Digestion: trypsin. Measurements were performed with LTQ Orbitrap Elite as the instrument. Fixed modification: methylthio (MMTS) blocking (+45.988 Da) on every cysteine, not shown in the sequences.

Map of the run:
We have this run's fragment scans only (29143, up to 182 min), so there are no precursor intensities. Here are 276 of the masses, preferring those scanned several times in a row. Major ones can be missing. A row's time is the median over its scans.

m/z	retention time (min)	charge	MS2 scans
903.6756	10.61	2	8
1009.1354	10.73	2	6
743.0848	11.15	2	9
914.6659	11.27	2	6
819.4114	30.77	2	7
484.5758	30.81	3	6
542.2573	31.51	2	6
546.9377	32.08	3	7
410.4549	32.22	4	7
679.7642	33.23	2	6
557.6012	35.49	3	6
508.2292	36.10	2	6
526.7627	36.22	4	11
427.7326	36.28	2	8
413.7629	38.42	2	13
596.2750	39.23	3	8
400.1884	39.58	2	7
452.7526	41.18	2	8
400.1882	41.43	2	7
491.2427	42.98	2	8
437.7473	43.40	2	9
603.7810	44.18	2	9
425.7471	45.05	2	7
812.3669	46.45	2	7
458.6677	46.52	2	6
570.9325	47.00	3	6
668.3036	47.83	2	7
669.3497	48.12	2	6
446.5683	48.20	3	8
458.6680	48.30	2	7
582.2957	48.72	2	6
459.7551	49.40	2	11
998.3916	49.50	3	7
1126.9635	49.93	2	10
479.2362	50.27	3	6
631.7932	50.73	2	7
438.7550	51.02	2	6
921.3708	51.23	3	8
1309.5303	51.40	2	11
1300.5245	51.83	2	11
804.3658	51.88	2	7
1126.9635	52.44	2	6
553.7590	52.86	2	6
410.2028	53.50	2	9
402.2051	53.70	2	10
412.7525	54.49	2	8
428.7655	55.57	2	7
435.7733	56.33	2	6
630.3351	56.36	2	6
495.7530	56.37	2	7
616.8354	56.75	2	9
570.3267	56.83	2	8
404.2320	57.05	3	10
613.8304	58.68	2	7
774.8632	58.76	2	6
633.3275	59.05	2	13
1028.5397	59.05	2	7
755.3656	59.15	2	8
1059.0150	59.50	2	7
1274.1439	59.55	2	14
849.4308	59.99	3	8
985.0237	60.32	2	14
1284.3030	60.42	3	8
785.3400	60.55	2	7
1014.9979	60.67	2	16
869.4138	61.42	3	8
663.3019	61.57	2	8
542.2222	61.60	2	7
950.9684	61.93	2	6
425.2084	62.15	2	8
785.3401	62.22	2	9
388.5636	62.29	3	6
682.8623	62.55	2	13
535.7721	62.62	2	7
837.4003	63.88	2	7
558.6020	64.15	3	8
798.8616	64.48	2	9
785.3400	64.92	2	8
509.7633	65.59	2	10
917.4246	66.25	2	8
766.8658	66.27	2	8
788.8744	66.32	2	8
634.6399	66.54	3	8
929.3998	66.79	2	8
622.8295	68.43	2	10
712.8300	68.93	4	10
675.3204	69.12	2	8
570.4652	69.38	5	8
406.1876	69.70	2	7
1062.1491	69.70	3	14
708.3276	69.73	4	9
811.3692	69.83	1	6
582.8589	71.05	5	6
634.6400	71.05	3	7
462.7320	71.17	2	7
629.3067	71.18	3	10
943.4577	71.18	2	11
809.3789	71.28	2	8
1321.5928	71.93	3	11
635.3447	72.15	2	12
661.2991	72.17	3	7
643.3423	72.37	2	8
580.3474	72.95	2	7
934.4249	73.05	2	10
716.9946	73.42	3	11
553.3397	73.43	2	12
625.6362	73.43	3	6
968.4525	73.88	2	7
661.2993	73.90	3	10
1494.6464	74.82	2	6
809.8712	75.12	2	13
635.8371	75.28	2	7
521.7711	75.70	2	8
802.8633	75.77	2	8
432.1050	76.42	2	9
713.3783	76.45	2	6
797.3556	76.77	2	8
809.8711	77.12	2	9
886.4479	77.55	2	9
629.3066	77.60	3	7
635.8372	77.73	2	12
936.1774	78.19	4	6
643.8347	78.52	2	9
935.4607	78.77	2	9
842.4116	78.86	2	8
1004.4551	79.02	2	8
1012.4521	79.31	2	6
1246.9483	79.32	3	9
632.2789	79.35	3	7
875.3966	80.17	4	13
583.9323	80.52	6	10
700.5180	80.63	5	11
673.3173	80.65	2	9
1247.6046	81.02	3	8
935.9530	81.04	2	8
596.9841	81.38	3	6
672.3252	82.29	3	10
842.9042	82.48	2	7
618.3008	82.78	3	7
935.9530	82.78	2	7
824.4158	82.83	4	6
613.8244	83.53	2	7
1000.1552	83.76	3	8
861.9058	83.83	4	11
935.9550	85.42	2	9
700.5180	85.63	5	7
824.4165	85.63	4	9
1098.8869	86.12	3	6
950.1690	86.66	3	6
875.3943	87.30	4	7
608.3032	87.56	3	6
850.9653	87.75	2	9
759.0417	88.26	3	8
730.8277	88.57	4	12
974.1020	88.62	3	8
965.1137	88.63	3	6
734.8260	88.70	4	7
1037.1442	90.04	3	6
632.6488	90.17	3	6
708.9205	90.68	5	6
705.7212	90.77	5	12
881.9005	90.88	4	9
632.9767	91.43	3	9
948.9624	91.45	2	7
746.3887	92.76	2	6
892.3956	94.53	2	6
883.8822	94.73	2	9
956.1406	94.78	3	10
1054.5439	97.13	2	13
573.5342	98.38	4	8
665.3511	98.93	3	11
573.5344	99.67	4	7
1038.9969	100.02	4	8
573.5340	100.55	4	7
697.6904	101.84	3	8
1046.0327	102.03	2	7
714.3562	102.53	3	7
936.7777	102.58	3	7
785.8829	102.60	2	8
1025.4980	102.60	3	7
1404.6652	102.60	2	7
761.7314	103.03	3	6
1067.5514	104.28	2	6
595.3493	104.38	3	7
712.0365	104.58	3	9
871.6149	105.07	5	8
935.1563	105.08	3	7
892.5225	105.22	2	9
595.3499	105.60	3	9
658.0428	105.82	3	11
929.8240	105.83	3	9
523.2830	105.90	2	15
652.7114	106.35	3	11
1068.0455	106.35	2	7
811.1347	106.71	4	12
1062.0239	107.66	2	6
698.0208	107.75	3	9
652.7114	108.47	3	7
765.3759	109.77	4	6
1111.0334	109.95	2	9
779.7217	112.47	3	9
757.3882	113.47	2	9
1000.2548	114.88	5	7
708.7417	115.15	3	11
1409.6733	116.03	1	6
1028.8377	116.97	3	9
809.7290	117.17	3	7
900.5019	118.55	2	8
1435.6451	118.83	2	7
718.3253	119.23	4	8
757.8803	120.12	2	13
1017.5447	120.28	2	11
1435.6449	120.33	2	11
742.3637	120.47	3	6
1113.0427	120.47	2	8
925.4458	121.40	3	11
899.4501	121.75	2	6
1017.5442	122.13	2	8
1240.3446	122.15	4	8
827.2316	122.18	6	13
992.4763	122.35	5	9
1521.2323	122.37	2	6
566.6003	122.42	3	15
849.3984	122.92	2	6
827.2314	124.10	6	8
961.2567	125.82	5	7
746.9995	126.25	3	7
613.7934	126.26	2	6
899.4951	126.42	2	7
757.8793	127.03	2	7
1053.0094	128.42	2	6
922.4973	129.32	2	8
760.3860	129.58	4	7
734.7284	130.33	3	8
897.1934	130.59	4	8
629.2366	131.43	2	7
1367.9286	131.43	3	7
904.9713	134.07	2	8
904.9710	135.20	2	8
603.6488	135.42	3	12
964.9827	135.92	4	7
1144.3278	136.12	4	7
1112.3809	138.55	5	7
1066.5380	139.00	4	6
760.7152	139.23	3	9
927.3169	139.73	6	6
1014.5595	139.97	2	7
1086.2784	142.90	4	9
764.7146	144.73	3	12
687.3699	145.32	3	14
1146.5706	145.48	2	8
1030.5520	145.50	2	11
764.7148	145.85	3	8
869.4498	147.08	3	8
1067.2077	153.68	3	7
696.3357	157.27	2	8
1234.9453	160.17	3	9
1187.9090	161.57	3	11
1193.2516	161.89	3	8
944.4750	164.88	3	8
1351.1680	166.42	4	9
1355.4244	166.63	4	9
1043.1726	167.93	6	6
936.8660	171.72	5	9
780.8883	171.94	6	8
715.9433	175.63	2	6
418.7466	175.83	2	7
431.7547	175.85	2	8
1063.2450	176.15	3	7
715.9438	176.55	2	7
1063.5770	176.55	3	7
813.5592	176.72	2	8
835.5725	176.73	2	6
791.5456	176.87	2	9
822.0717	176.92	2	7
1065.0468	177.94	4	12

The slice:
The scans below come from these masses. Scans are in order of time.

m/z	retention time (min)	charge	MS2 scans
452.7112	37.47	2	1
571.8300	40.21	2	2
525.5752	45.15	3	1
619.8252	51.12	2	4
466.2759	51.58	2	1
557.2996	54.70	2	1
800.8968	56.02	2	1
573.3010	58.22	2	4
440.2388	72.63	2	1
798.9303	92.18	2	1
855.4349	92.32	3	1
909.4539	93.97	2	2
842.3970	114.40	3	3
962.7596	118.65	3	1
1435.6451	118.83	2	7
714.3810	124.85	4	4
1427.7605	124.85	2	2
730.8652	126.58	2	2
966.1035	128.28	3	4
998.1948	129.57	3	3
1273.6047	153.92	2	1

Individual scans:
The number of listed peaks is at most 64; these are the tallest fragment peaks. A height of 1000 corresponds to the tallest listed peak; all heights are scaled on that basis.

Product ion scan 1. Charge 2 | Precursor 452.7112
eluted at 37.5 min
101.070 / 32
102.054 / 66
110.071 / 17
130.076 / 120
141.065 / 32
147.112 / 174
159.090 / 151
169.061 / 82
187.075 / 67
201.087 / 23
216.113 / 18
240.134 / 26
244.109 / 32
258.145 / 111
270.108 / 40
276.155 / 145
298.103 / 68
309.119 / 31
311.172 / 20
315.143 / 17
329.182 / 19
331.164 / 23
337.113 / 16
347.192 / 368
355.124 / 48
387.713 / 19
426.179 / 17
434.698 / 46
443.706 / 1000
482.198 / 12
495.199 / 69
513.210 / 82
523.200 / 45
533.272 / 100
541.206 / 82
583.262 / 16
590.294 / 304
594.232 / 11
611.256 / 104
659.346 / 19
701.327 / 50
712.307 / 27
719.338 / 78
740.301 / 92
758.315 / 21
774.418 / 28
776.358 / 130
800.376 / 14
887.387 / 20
Peak labels: a1 101.070; immonium E 102.054; y1 147.112; immonium W 159.090; b2-NH3 169.061; internal AE 201.087; internal GW-CO 216.113; internal GW 244.109; y2-H2O 258.145; y2 276.155; b3-NH3 298.103; internal GWA 315.143; y3-H2O 329.182; y3 347.192; b4-NH3 355.124; prec-H2O++ 443.706; y4 533.272; b5-NH3 541.206; y5 590.294; b6-H2O 611.256; y6-H2O 701.327; y6 719.338; b7-H2O 740.301; b7 758.315; y7 776.358
Likeliest peptide: QGEGWAEK - secure

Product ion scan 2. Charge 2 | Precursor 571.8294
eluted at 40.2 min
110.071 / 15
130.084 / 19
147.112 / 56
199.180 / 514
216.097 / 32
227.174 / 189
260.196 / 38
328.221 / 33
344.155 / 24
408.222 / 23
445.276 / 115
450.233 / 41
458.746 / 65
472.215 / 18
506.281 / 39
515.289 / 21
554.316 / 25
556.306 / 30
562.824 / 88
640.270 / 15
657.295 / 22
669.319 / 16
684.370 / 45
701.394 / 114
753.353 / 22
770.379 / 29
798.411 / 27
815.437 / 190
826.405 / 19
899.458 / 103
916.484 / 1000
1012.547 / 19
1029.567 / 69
Peak labels: y1-NH3 130.084; y1 147.112; a2 199.180; internal TN 216.097; b2 227.174; y2 260.196; b3 328.221; internal TNQ 344.155; y7++ 408.222; y4 445.276; y8-NH3++ 450.233; y8++ 458.746; internal TNQQ 472.215; y9-H2O++ 506.281; y9++ 515.289; y5-NH3 556.306; prec-H2O++ 562.824; y6-NH3 684.370; y6 701.394; y7-NH3 798.411; y7 815.437; y8-NH3 899.458; y8 916.484; y9-NH3 1012.547; y9 1029.567
Likeliest peptide: LITNQQGQIK - secure

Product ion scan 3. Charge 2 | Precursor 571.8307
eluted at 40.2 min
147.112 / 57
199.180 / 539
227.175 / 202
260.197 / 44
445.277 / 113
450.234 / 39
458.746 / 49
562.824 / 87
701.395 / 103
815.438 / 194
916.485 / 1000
Same precursor as scan 2 and at about the same time. The peaks in common include scan 2's b2, y1, y2, y4, y6, y7, y8 and y8++.
Peak labels: y1 147.112; a2 199.180; b2 227.175; y2 260.197; y4 445.277; y8-NH3++ 450.234; y8++ 458.746; prec-H2O++ 562.824; y6 701.395; y7 815.438; y8 916.485
Likeliest peptide: LITNQQGQIK - secure

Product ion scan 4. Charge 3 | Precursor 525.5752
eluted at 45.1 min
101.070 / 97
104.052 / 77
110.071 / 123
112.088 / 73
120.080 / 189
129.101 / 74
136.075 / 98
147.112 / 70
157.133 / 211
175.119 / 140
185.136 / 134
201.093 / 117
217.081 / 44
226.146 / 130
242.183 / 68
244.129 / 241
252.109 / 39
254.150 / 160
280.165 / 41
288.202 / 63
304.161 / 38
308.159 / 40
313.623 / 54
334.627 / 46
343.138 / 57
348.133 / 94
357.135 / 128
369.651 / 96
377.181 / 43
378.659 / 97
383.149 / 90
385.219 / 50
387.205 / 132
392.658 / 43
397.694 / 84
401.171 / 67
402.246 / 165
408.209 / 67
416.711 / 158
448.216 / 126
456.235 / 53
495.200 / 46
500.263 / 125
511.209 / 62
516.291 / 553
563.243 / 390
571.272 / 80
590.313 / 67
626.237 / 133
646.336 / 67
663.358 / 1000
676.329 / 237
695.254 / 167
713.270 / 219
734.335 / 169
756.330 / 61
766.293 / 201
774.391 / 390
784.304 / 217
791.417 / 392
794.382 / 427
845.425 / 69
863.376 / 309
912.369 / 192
Peak labels: immonium Q 101.070; immonium M 104.052; immonium H 110.071; immonium R-NH3 112.088; immonium F 120.080; y1 175.119; internal NH 252.109; y2 288.202; b5++ 313.623; b6-H2O++ 348.133; b6++ 357.135; b3 383.149; y3-NH3 385.219; b7++ 392.658; y3 402.246; b4 511.209; y4 516.291; b5 626.237; y5-NH3 646.336; y5 663.358; b6-H2O 695.254; b6 713.270; b7-H2O 766.293; y6-NH3 774.391; b7 784.304; y6 791.417; y7-NH3 845.425; b8 912.369
Likeliest peptide: MNHQDSAQFNNIR - secure

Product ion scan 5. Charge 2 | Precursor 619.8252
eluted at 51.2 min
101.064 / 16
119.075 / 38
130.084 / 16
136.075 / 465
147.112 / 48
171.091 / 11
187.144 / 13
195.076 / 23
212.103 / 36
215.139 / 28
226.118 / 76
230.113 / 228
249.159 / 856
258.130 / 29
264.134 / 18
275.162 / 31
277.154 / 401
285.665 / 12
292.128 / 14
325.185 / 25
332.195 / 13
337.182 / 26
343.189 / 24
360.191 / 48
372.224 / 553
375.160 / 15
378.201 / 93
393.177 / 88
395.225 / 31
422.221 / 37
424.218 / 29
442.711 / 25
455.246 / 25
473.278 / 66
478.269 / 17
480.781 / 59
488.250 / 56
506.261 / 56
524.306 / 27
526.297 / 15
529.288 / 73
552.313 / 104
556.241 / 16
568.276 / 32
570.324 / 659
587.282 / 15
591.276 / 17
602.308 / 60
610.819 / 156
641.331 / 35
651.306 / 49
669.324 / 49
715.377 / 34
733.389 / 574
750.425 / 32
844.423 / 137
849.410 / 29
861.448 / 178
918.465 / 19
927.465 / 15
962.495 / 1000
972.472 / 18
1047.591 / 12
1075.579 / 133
Peak labels: y1-NH3 130.084; immonium Y 136.075; y1 147.112; internal LT-CO 187.144; internal TQ-H2O 212.103; internal LT 215.139; internal PQ 226.118; internal TQ 230.113; a2 249.159; internal QY-CO 264.134; b2 277.154; y5++ 285.665; internal QY 292.128; b3-H2O 360.191; y3 372.224; b3 378.201; internal TQY 393.177; y7-H2O++ 422.221; internal PTPQ 424.218; a4 478.269; b4-H2O 488.250; b4 506.261; y9-H2O++ 529.288; y5-H2O 552.313; y5 570.324; prec-H2O++ 610.819; a5 641.331; b5 669.324; y6-H2O 715.377; y6 733.389; y7-NH3 844.423; b7-H2O 849.410; y7 861.448; y8 962.495; y9 1075.579
Likeliest peptide: YLTQYPTPQK - secure

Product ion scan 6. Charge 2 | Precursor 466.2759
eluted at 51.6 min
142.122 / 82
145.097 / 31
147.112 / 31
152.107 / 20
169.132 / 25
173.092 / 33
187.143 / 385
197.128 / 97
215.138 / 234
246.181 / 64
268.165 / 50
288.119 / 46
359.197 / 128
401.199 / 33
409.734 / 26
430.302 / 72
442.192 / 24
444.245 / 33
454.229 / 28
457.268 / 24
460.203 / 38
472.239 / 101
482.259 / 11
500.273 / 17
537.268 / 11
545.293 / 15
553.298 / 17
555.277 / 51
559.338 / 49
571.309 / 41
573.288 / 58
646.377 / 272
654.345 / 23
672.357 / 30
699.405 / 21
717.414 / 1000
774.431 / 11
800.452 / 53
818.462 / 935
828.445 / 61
Peak labels: internal TA-CO 145.097; y1 147.112; internal TA 173.092; a2 187.143; b2-H2O 197.128; b2 215.138; y2 246.181; b3-H2O 268.165; internal ASE 288.119; y8++ 409.734; y4 430.302; prec-H2O++ 457.268; a6 545.293; b6-H2O 555.277; b6 573.288; y6 646.377; y7-H2O 699.405; y7 717.414; y8-H2O 800.452; y8 818.462
Likeliest peptide: ITASEALVK - secure

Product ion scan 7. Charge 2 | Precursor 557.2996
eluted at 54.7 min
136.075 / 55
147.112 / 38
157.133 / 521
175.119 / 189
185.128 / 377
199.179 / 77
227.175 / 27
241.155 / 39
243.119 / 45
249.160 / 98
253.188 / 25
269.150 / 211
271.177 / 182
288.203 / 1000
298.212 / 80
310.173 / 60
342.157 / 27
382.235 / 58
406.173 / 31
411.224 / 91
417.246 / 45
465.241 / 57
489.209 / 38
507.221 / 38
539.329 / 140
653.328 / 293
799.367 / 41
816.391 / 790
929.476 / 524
Peak labels: immonium Y 136.075; y1 147.112; a2 157.133; b2 185.128; internal LI-CO 199.179; internal LI 227.175; b3 298.212; y2 310.173; internal YNQ 406.173; y3 411.224; y7++ 465.241; internal YNQT 507.221; y5 653.328; y6-NH3 799.367; y6 816.391; y7 929.476
Likeliest peptide: ALIYNQTYK - secure

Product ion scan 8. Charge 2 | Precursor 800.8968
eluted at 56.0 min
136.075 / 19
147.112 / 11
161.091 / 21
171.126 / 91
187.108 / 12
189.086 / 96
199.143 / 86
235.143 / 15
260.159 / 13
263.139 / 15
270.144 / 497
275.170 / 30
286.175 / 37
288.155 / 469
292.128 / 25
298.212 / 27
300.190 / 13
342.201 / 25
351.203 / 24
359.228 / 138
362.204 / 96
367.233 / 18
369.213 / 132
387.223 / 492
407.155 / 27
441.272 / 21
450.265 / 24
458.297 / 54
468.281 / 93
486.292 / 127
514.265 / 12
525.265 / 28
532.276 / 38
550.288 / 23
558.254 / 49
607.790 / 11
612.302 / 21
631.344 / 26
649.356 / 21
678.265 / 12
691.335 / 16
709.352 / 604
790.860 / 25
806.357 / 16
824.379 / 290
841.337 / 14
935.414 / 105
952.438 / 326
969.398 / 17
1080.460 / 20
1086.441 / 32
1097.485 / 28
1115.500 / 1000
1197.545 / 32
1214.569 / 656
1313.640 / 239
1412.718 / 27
Peak labels: immonium Y 136.075; y1 147.112; a2 161.091; internal SV 187.108; b2 189.086; internal VV 199.143; internal VY-CO 235.143; a3 260.159; internal VY 263.139; b3-H2O 270.144; y3 275.170; internal SVV 286.175; b3 288.155; internal YQ 292.128; internal VVV 298.212; a4 359.228; y4 362.204; b4-H2O 369.213; b4 387.223; internal YQD 407.155; a5 458.297; b5-H2O 468.281; b5 486.292; y5 525.265; y10++ 558.254; y11++ 607.790; y6 612.302; b6-H2O 631.344; b6 649.356; y7-H2O 691.335; y7 709.352; y8 824.379; y9-NH3 935.414; y9 952.438; y10-H2O 1097.485; y10 1115.500; y11-NH3 1197.545; y11 1214.569; y12 1313.640; y13 1412.718
Likeliest peptide: TSVVVYQDPSYSGAK - secure

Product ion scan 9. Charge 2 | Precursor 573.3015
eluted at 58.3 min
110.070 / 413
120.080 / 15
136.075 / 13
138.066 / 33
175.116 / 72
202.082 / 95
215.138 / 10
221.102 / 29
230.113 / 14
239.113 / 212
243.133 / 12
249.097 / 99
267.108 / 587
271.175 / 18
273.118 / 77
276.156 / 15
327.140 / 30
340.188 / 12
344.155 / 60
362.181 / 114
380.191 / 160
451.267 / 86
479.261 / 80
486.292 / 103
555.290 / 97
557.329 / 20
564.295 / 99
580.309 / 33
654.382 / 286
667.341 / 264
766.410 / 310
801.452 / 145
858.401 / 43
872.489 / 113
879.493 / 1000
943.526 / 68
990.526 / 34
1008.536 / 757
Peak labels: immonium H 110.070; immonium Y 136.075; y1 175.116; internal EL-CO 215.138; a2 239.113; internal EL 243.133; b2-H2O 249.097; b2 267.108; y2-NH3 271.175; b3-H2O 362.181; b3 380.191; y3 451.267; b4 479.261; prec-H2O++ 564.295; y4 580.309; y5 667.341; y6 766.410; b7 858.401; y7 879.493; y8-H2O 990.526; y8 1008.536
Likeliest peptide: HELVSEYLR - secure

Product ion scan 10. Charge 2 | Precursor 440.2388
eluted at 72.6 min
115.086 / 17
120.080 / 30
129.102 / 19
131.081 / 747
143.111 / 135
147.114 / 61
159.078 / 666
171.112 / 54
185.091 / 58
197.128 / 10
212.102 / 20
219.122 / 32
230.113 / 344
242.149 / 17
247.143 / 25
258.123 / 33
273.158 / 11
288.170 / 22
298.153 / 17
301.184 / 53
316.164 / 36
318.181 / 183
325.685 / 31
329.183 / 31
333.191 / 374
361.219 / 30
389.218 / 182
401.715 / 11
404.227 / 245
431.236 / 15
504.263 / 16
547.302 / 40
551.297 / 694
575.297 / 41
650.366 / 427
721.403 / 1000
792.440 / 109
Peak labels: immonium F 120.080; y1-H2O 129.102; a2 131.081; y1 147.114; b2 159.078; internal AV 171.112; b3-H2O 212.102; b3 230.113; internal AAV 242.149; internal VF 247.143; internal AW 258.123; a4 301.184; y2-NH3 316.164; internal AVF 318.181; y5++ 325.685; b4 329.183; y2 333.191; internal AAVF 389.218; y3 404.227; prec-H2O++ 431.236; internal VFAW 504.263; y4 551.297; y5 650.366; y6 721.403; y7 792.440
Likeliest peptide: SAAVFAWK - secure

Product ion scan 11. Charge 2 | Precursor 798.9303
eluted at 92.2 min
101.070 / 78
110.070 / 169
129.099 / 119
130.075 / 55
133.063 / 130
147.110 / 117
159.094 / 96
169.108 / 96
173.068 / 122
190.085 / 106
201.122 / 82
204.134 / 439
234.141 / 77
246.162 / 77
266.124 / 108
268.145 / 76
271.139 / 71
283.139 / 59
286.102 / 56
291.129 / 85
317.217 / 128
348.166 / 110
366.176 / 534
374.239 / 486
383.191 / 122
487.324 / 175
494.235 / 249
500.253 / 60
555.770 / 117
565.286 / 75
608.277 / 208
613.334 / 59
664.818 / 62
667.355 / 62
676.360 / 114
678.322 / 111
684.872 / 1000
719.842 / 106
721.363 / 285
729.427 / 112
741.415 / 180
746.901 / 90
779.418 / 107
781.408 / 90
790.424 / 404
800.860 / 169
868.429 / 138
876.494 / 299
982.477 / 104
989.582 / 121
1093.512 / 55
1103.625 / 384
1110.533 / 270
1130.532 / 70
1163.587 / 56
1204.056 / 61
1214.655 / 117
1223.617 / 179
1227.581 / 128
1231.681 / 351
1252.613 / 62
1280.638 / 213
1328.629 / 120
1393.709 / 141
Peak labels: immonium Q 101.070; immonium H 110.070; y1 147.110; a2 201.122; y2 204.134; internal HQ 266.124; y3 317.217; b3-H2O 348.166; b3 366.176; y4 374.239; y5 487.324; b4 494.235; b9++ 555.770; b5 608.277; y12-NH3++ 676.360; y12++ 684.872; b6 721.363; y7 729.427; y13++ 741.415; prec-NH3++ 790.424; b7 868.429; y8 876.494; b8 982.477; y9 989.582; b9-NH3 1093.512; y10 1103.625; b9 1110.533; y11-NH3 1214.655; b10 1223.617; y11 1231.681; b11 1280.638; b12 1393.709
Likeliest peptide: DIHQNIFNQIGIGK - secure

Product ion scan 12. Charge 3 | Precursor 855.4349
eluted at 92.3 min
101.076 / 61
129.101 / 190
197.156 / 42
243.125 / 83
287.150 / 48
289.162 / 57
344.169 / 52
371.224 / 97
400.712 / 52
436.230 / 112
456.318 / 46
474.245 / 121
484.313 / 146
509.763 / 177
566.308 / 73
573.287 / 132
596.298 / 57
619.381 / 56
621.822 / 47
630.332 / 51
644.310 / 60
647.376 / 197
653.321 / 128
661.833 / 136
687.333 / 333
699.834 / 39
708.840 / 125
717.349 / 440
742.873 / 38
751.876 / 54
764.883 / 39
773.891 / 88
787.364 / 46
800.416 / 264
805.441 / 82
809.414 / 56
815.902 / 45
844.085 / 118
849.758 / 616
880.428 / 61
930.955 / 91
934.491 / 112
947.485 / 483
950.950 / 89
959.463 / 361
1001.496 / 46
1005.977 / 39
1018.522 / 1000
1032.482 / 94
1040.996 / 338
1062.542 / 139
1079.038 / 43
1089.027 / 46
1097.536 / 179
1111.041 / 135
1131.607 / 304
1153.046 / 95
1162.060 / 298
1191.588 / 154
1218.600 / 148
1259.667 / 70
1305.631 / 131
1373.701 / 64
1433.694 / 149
Peak labels: -
Likeliest peptide: none found

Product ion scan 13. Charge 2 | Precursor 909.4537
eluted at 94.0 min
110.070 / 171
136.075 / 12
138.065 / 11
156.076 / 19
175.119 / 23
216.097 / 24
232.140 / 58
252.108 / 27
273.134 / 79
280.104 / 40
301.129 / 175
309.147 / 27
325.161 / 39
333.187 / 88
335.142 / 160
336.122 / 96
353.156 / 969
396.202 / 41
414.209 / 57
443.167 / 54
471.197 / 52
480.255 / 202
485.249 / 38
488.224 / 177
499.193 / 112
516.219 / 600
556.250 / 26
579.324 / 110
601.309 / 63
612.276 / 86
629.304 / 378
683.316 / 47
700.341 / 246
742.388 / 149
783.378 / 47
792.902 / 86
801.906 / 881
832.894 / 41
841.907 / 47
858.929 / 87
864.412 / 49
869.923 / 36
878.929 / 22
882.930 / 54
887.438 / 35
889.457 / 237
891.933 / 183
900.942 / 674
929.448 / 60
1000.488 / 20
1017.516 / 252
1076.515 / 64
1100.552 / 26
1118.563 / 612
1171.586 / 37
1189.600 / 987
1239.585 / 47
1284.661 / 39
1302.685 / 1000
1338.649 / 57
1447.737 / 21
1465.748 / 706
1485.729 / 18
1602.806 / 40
Peak labels: immonium H 110.070; immonium Y 136.075; y1 175.119; b2 216.097; y2 232.140; internal NH 252.108; internal HY-CO 273.134; internal HY 301.129; a3 325.161; y3 333.187; b3 353.156; y4 480.255; internal HYLA 485.249; a4 488.224; b4-NH3 499.193; b4 516.219; y5 579.324; a5 601.309; b5-NH3 612.276; b5 629.304; b6-NH3 683.316; b6 700.341; y6 742.388; b7-H2O 783.378; y13-H2O++ 792.902; y13++ 801.906; y14++ 858.929; y7 889.457; prec-NH3++ 900.942; b8 929.448; y8-NH3 1000.488; y8 1017.516; b9 1076.515; y9-H2O 1100.552; y9 1118.563; y10-H2O 1171.586; y10 1189.600; b10 1239.585; y11 1302.685; b11 1338.649; y12-H2O 1447.737; y12 1465.748; y13 1602.806
Likeliest peptide: TNHYLATQFYVFTGR - secure

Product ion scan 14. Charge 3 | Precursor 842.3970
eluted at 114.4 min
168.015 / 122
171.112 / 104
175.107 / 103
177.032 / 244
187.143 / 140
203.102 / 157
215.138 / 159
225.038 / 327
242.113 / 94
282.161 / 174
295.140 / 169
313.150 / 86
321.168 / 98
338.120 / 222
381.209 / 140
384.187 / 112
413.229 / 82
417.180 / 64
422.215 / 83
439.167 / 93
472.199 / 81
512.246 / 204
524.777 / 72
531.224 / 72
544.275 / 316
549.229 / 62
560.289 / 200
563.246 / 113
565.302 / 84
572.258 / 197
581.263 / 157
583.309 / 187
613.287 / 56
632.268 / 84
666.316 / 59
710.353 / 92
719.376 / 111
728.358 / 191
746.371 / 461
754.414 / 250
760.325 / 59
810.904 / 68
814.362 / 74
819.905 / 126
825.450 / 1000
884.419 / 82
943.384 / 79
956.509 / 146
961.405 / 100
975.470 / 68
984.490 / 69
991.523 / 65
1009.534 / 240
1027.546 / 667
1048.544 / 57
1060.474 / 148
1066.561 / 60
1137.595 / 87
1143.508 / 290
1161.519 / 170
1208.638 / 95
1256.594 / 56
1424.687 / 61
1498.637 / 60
Peak labels: y1 168.015; a2 175.107; b2 203.102; y2 225.038; internal AP[Oxidation]G 242.113; y3 338.120; y4 439.167; internal PPSVY 544.275; b6-H2O 565.302; b6 583.309; b7-H2O 728.358; b7 746.371; b9 956.509; b10-H2O 1009.534; b10 1027.546; y15 1498.637
Likeliest peptide: TTPPSVYPLAP[Oxidation]GSAAQTNSMVTLGC - uncertain; else TTPPSVYPLAPGSAAQTNSM[Oxidation]VTLGC - outside chance

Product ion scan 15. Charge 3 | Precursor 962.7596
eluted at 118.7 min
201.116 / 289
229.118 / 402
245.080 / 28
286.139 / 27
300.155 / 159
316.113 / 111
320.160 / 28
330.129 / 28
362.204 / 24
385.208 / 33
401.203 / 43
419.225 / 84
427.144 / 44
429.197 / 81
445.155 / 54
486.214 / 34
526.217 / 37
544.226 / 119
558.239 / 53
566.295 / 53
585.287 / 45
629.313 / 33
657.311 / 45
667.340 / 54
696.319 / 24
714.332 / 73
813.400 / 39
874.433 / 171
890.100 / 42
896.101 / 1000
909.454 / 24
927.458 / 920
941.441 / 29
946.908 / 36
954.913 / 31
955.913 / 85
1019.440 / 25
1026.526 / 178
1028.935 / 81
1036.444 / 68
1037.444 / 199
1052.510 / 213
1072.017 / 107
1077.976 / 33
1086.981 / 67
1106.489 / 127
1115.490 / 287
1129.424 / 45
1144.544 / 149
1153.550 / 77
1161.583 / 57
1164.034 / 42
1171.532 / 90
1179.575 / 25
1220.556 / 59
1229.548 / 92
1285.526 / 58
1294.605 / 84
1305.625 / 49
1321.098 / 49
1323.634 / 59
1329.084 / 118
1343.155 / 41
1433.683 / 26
Peak labels: b2 229.118; internal DLG 286.139; b3 300.155; internal AED 316.113; internal GVY 320.160; internal EAE 330.129; y4 362.204; internal DLGV 385.208; a4 401.203; y5 419.225; b4 429.197; internal EAED 445.155; b5-H2O 526.217; b5 544.226; y6 566.295; a6 629.313; b6 657.311; y7 667.340; b7-H2O 696.319; b7 714.332; b8 813.400; y9-H2O 909.454; y9 927.458; y17-H2O++ 946.908; y17++ 955.913; y10 1026.526; b18++ 1028.935; y18++ 1037.444; y19-H2O++ 1077.976; y19++ 1086.981; y20-H2O++ 1106.489; y20++ 1115.490; y11 1179.575; y22++ 1229.548; y13-H2O 1305.625; y13 1323.634; y14-H2O 1433.683
Likeliest peptide: VEAEDLGVYYCFQGSH[Oxidation]VPYTFGGGTK - probable

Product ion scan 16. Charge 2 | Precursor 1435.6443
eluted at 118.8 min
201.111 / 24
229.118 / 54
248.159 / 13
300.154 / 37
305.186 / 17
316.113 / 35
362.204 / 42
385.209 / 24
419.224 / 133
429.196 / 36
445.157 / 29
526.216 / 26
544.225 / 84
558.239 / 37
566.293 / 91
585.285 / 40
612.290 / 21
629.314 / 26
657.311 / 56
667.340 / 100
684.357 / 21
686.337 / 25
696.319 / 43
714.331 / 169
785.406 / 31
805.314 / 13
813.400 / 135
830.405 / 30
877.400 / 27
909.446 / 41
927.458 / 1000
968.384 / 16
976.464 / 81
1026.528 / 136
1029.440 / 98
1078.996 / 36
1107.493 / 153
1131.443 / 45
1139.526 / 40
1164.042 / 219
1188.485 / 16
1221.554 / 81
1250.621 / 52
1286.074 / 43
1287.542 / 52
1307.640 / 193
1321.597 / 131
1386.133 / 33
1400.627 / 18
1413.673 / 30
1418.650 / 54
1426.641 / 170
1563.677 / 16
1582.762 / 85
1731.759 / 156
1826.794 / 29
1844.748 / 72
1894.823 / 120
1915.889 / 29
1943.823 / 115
Relative to scan 15, the neutral mass is about 15.98 Da lighter. Recurring here: that scan's b7, b8, y4, y5, y6, y7, y9 and y10. Shifted by that mass, divided by the ion's charge: scan 15's y13 to 1307.640, y18++ to 1029.440, y19++ to 1078.996, y20++ to 1107.493, y22++ to 1221.554.
Peak labels: b2 229.118; y2 248.159; b3 300.154; y3 305.186; internal AED 316.113; y4 362.204; internal DLGV 385.209; y5 419.224; b4 429.196; internal EAED 445.157; b5-H2O 526.216; b5 544.225; y6 566.293; a6 629.314; b6 657.311; y7 667.340; a7 686.337; b7-H2O 696.319; b7 714.331; a8 785.406; b8 813.400; y8 830.405; y9-H2O 909.446; y9 927.458; b9 976.464; y10 1026.528; y18++ 1029.440; y19++ 1078.996; y20++ 1107.493; b10 1139.526; y21++ 1164.042; y22++ 1221.554; y12 1250.621; y23++ 1286.074; y13 1307.640; y24++ 1321.597; y14-NH3 1418.650; prec-H2O++ 1426.641; y15 1582.762; y16 1731.759; b16 1844.748; y17 1894.823; b17 1943.823
Likeliest peptide: VEAEDLGVYYCFQGSHVPYTFGGGTK - secure

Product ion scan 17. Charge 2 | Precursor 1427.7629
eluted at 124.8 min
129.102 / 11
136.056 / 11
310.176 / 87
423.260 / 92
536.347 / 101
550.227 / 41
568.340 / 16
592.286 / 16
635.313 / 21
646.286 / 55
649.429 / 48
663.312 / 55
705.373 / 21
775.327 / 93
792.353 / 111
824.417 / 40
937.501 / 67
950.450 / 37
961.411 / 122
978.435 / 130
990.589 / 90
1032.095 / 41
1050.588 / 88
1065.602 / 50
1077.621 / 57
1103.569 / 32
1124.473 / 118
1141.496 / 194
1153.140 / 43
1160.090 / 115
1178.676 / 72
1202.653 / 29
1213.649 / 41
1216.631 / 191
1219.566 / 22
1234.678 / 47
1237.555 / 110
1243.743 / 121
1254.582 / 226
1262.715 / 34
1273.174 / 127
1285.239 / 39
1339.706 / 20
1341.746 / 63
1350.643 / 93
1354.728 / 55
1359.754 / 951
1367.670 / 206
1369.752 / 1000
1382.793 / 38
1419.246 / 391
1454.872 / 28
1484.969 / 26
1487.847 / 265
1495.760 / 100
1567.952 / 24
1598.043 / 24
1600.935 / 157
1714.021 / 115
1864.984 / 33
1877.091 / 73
Peak labels: y1-H2O 129.102; y2 310.176; y5-NH3 646.286; y5 663.312; b10-NH3 1124.473; b10 1141.496; b11-NH3 1237.555; b11 1254.582; b22++ 1273.174; y11-H2O 1341.746; b23++ 1354.728; y11 1359.754; prec-NH3++ 1419.246; b13 1495.760; y13 1600.935; y14 1714.021
Likeliest peptide: EISAQTFSYNLKINLSRIISHEYK - probable

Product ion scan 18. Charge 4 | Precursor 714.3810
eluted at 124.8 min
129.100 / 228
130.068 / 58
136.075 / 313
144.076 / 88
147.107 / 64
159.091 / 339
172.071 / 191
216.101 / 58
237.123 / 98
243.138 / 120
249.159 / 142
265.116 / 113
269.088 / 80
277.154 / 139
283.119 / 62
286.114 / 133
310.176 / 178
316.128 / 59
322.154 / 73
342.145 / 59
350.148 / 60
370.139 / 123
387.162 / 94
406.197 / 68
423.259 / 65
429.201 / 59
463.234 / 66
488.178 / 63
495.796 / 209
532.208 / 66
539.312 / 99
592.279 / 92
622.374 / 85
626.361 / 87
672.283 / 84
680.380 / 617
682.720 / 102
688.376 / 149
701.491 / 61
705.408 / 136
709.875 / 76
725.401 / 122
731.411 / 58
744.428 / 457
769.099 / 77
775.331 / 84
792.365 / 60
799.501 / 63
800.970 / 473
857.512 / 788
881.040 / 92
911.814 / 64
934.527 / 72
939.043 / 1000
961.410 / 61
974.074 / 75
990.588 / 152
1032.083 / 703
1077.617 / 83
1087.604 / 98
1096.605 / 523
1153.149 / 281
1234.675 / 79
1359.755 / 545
Peak labels: immonium Y 136.075; b2 243.138; y2 310.176; y11++ 680.380; prec-H2O++++ 709.875; b19+++ 731.411; y13++ 800.970; y14++ 857.512; b19-H2O++ 1087.604; b19++ 1096.605; y11 1359.755
Likeliest peptide: EISAQTFSYNLKINLSRIISHEYK - probable

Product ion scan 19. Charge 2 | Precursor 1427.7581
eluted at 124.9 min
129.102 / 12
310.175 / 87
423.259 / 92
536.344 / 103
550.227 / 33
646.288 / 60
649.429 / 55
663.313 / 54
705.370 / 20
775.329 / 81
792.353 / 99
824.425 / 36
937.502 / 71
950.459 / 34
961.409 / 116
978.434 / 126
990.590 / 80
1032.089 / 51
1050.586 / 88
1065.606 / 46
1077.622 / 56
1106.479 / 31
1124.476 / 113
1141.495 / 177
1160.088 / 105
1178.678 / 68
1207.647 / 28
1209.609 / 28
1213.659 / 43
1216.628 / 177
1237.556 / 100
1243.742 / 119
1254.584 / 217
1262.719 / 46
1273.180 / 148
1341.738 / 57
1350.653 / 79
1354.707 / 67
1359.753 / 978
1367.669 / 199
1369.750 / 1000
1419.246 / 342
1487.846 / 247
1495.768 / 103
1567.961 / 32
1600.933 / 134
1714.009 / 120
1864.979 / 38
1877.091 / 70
The same precursor as scan 17 and at about the same time. The peaks in common include that scan's b13, b22++, b23++, y2, y5, y11, y13 and y14.
Peak labels: y1-H2O 129.102; y2 310.175; y5-NH3 646.288; y5 663.313; b10-NH3 1124.476; b10 1141.495; b11-NH3 1237.556; b11 1254.584; b22++ 1273.180; y11-H2O 1341.738; b23++ 1354.707; y11 1359.753; prec-NH3++ 1419.246; b13 1495.768; y13 1600.933; y14 1714.009
Likeliest peptide: EISAQTFSYNLKINLSRIISHEYK - probable

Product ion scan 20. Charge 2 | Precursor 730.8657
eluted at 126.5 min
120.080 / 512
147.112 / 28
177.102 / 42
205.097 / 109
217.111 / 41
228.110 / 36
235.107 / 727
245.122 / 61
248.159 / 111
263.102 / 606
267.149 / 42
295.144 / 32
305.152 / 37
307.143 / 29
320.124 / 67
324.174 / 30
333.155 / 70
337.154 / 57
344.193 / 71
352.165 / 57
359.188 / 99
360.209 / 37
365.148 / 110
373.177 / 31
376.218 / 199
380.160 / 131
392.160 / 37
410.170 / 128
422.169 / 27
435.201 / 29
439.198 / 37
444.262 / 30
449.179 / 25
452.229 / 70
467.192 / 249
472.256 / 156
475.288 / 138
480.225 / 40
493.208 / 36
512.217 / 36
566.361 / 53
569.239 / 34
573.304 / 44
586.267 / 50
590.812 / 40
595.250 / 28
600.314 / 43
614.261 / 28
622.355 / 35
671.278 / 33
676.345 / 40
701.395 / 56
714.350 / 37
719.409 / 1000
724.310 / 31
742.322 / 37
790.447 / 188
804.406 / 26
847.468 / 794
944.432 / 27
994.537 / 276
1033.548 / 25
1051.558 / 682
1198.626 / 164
Peak labels: immonium F 120.080; y1 147.112; internal FG-CO 177.102; internal FG 205.097; a2 235.107; y2 248.159; b2 263.102; internal FF-CO 267.149; internal FF 295.144; internal GFGA 333.155; internal FFG 352.165; y3-NH3 359.188; y6++ 360.209; y3 376.218; b3-H2O 392.160; b3 410.170; a4 439.198; b4-H2O 449.179; b4 467.192; internal PFVQ 472.256; y4 475.288; internal PFVQT 573.304; a5 586.267; y11-H2O++ 590.812; b5 614.261; y5 622.355; b6 671.278; y6-H2O 701.395; y6 719.409; b7-H2O 724.310; b7 742.322; y7 790.447; y8 847.468; y9 994.537; y10-H2O 1033.548; y10 1051.558; y11 1198.626
Likeliest peptide: DFFGFGAPFVQTK - secure

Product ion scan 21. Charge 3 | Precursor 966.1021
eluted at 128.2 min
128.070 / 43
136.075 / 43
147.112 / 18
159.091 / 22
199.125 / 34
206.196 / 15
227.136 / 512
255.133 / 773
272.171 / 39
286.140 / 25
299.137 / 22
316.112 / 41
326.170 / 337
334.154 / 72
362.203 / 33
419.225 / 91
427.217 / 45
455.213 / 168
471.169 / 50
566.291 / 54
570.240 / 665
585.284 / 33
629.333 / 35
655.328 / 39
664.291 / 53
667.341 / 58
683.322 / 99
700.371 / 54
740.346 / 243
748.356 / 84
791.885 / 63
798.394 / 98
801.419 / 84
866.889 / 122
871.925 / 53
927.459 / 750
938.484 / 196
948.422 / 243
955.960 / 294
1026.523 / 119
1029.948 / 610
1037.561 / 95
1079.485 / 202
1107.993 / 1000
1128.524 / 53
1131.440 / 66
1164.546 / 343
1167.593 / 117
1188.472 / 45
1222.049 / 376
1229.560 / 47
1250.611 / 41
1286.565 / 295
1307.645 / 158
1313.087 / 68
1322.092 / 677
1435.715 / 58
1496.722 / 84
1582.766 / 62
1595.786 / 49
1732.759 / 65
Relative to scan 16, this peptide measures about 26.01 Da heavier. The peaks in common include that scan's y5, y6, y7, y9, y10, y12, y13 and y15. Moved by the same mass: that scan's b2 to 255.133, b3 to 326.170, b4 to 455.213, b5 to 570.240, b6 to 683.322.
Peak labels: immonium Y 136.075; y1 147.112; a2 227.136; b2 255.133; internal DLG 286.140; internal AED 316.112; b3 326.170; y4 362.203; y5 419.225; a4 427.217; b4 455.213; y6 566.291; b5 570.240; a6 655.328; y7 667.341; b6 683.322; b7 740.346; y15++ 791.885; y9 927.459; y10 1026.523; y12 1250.611; y13 1307.645; y24-NH3++ 1313.087; y15 1582.766
Likeliest peptide: [Delta:H(2)C(2)]-VEAEDLGVYYCFQGSHVPYTFGGGTK - probable

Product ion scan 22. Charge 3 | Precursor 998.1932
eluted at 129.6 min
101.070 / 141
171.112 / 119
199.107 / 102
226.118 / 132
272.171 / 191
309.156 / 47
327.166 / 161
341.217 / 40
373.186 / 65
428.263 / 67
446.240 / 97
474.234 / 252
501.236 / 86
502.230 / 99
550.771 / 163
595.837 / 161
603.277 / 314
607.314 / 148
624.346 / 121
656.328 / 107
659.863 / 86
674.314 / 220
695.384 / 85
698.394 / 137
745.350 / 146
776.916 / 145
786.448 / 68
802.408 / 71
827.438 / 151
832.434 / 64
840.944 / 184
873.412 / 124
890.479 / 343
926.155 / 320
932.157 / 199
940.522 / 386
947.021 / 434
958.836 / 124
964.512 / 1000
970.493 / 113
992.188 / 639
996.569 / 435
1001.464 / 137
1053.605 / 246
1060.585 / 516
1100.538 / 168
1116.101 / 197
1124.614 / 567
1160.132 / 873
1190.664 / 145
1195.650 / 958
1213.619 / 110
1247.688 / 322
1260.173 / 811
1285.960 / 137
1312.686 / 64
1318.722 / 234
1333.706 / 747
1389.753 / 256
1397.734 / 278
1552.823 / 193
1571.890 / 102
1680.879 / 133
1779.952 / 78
Peak labels: immonium Q 101.070; a2 171.112; b2 199.107; internal PQ 226.118; y2 272.171; b3-H2O 309.156; b3 327.166; internal QVI 341.217; internal PQF 373.186; y4 428.263; a4 446.240; b4 474.234; internal PQFE 502.230; y11++ 595.837; b5 603.277; y12++ 624.346; y13++ 659.863; b6 674.314; y14++ 695.384; y7 698.394; b7 745.350; y15++ 776.916; y8 827.438; y16-NH3++ 832.434; y16++ 840.944; b8 873.412; y17++ 890.479; y26+++ 932.157; y9 940.522; y18++ 947.021; y27+++ 964.512; b18++ 970.493; prec-H2O+++ 992.188; b9 1001.464; y10 1053.605; y20++ 1060.585; b10 1100.538; y21-NH3++ 1116.101; y21++ 1124.614; y22++ 1160.132; y11 1190.664; y23++ 1195.650; b11 1213.619; y12 1247.688; y24++ 1260.173; b12 1312.686; y13 1318.722; y25++ 1333.706; y14 1389.753; y26++ 1397.734; y15 1552.823; y16 1680.879; y17 1779.952
Likeliest peptide: TPQFEAAQQVIVQYAAGHILEAQAGVPR - favoured; else PTQFEAAQQVIVQYAAGHILEAQAGVPR - outside chance

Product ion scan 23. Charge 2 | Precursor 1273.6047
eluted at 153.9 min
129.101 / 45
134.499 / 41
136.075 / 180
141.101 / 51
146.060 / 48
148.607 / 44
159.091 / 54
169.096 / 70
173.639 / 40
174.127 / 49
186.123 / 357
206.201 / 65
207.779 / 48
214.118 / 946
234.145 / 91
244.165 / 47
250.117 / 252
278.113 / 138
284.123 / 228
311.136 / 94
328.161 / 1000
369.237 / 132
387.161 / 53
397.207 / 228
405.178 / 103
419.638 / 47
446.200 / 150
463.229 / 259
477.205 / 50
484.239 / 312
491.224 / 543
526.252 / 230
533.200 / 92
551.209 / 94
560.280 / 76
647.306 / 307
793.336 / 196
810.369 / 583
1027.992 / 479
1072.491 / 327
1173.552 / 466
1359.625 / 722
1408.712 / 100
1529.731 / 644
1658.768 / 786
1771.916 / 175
Peak labels: y1-H2O 129.101; immonium Y 136.075; internal PA-CO 141.101; immonium W 159.091; internal PA 169.096; a2 186.123; b2 214.118; y2 234.145; internal NY-CO 250.117; internal NY 278.113; internal PAD 284.123; b3-NH3 311.136; b3 328.161; y3 397.207; internal NYPA 446.200; a4 463.229; y4 484.239; b4 491.224; internal PADIE 526.252; y5 647.306; y6-NH3 793.336; y6 810.369; y17++ 1027.992; y8 1072.491; y9 1173.552; y10 1359.625; y12 1529.731; y13 1658.768
Likeliest peptide: NVNYPADIEGLWTYVYYSYSK isolated at M+1 - secure

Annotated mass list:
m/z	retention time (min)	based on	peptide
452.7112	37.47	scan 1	QGEGWAEK
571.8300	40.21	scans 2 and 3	LITNQQGQIK
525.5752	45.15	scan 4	MNHQDSAQFNNIR
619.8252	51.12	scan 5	YLTQYPTPQK
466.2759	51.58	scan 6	ITASEALVK
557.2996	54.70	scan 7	ALIYNQTYK
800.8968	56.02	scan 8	TSVVVYQDPSYSGAK
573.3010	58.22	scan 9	HELVSEYLR
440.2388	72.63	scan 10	SAAVFAWK
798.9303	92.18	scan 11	DIHQNIFNQIGIGK
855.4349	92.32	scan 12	not assigned
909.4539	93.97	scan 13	TNHYLATQFYVFTGR
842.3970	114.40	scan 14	TTPPSVYPLAP[Oxidation]GSAAQTNSMVTLGC (site uncertain)
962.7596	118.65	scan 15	VEAEDLGVYYCFQGSH[Oxidation]VPYTFGGGTK
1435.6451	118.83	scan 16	VEAEDLGVYYCFQGSHVPYTFGGGTK
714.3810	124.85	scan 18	EISAQTFSYNLKINLSRIISHEYK
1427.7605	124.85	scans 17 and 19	EISAQTFSYNLKINLSRIISHEYK
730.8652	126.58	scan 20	DFFGFGAPFVQTK
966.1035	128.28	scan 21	[Delta:H(2)C(2)]-VEAEDLGVYYCFQGSHVPYTFGGGTK
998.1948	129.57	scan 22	TPQFEAAQQVIVQYAAGHILEAQAGVPR (uncertain)
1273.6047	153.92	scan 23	NVNYPADIEGLWTYVYYSYSK isolated at M+1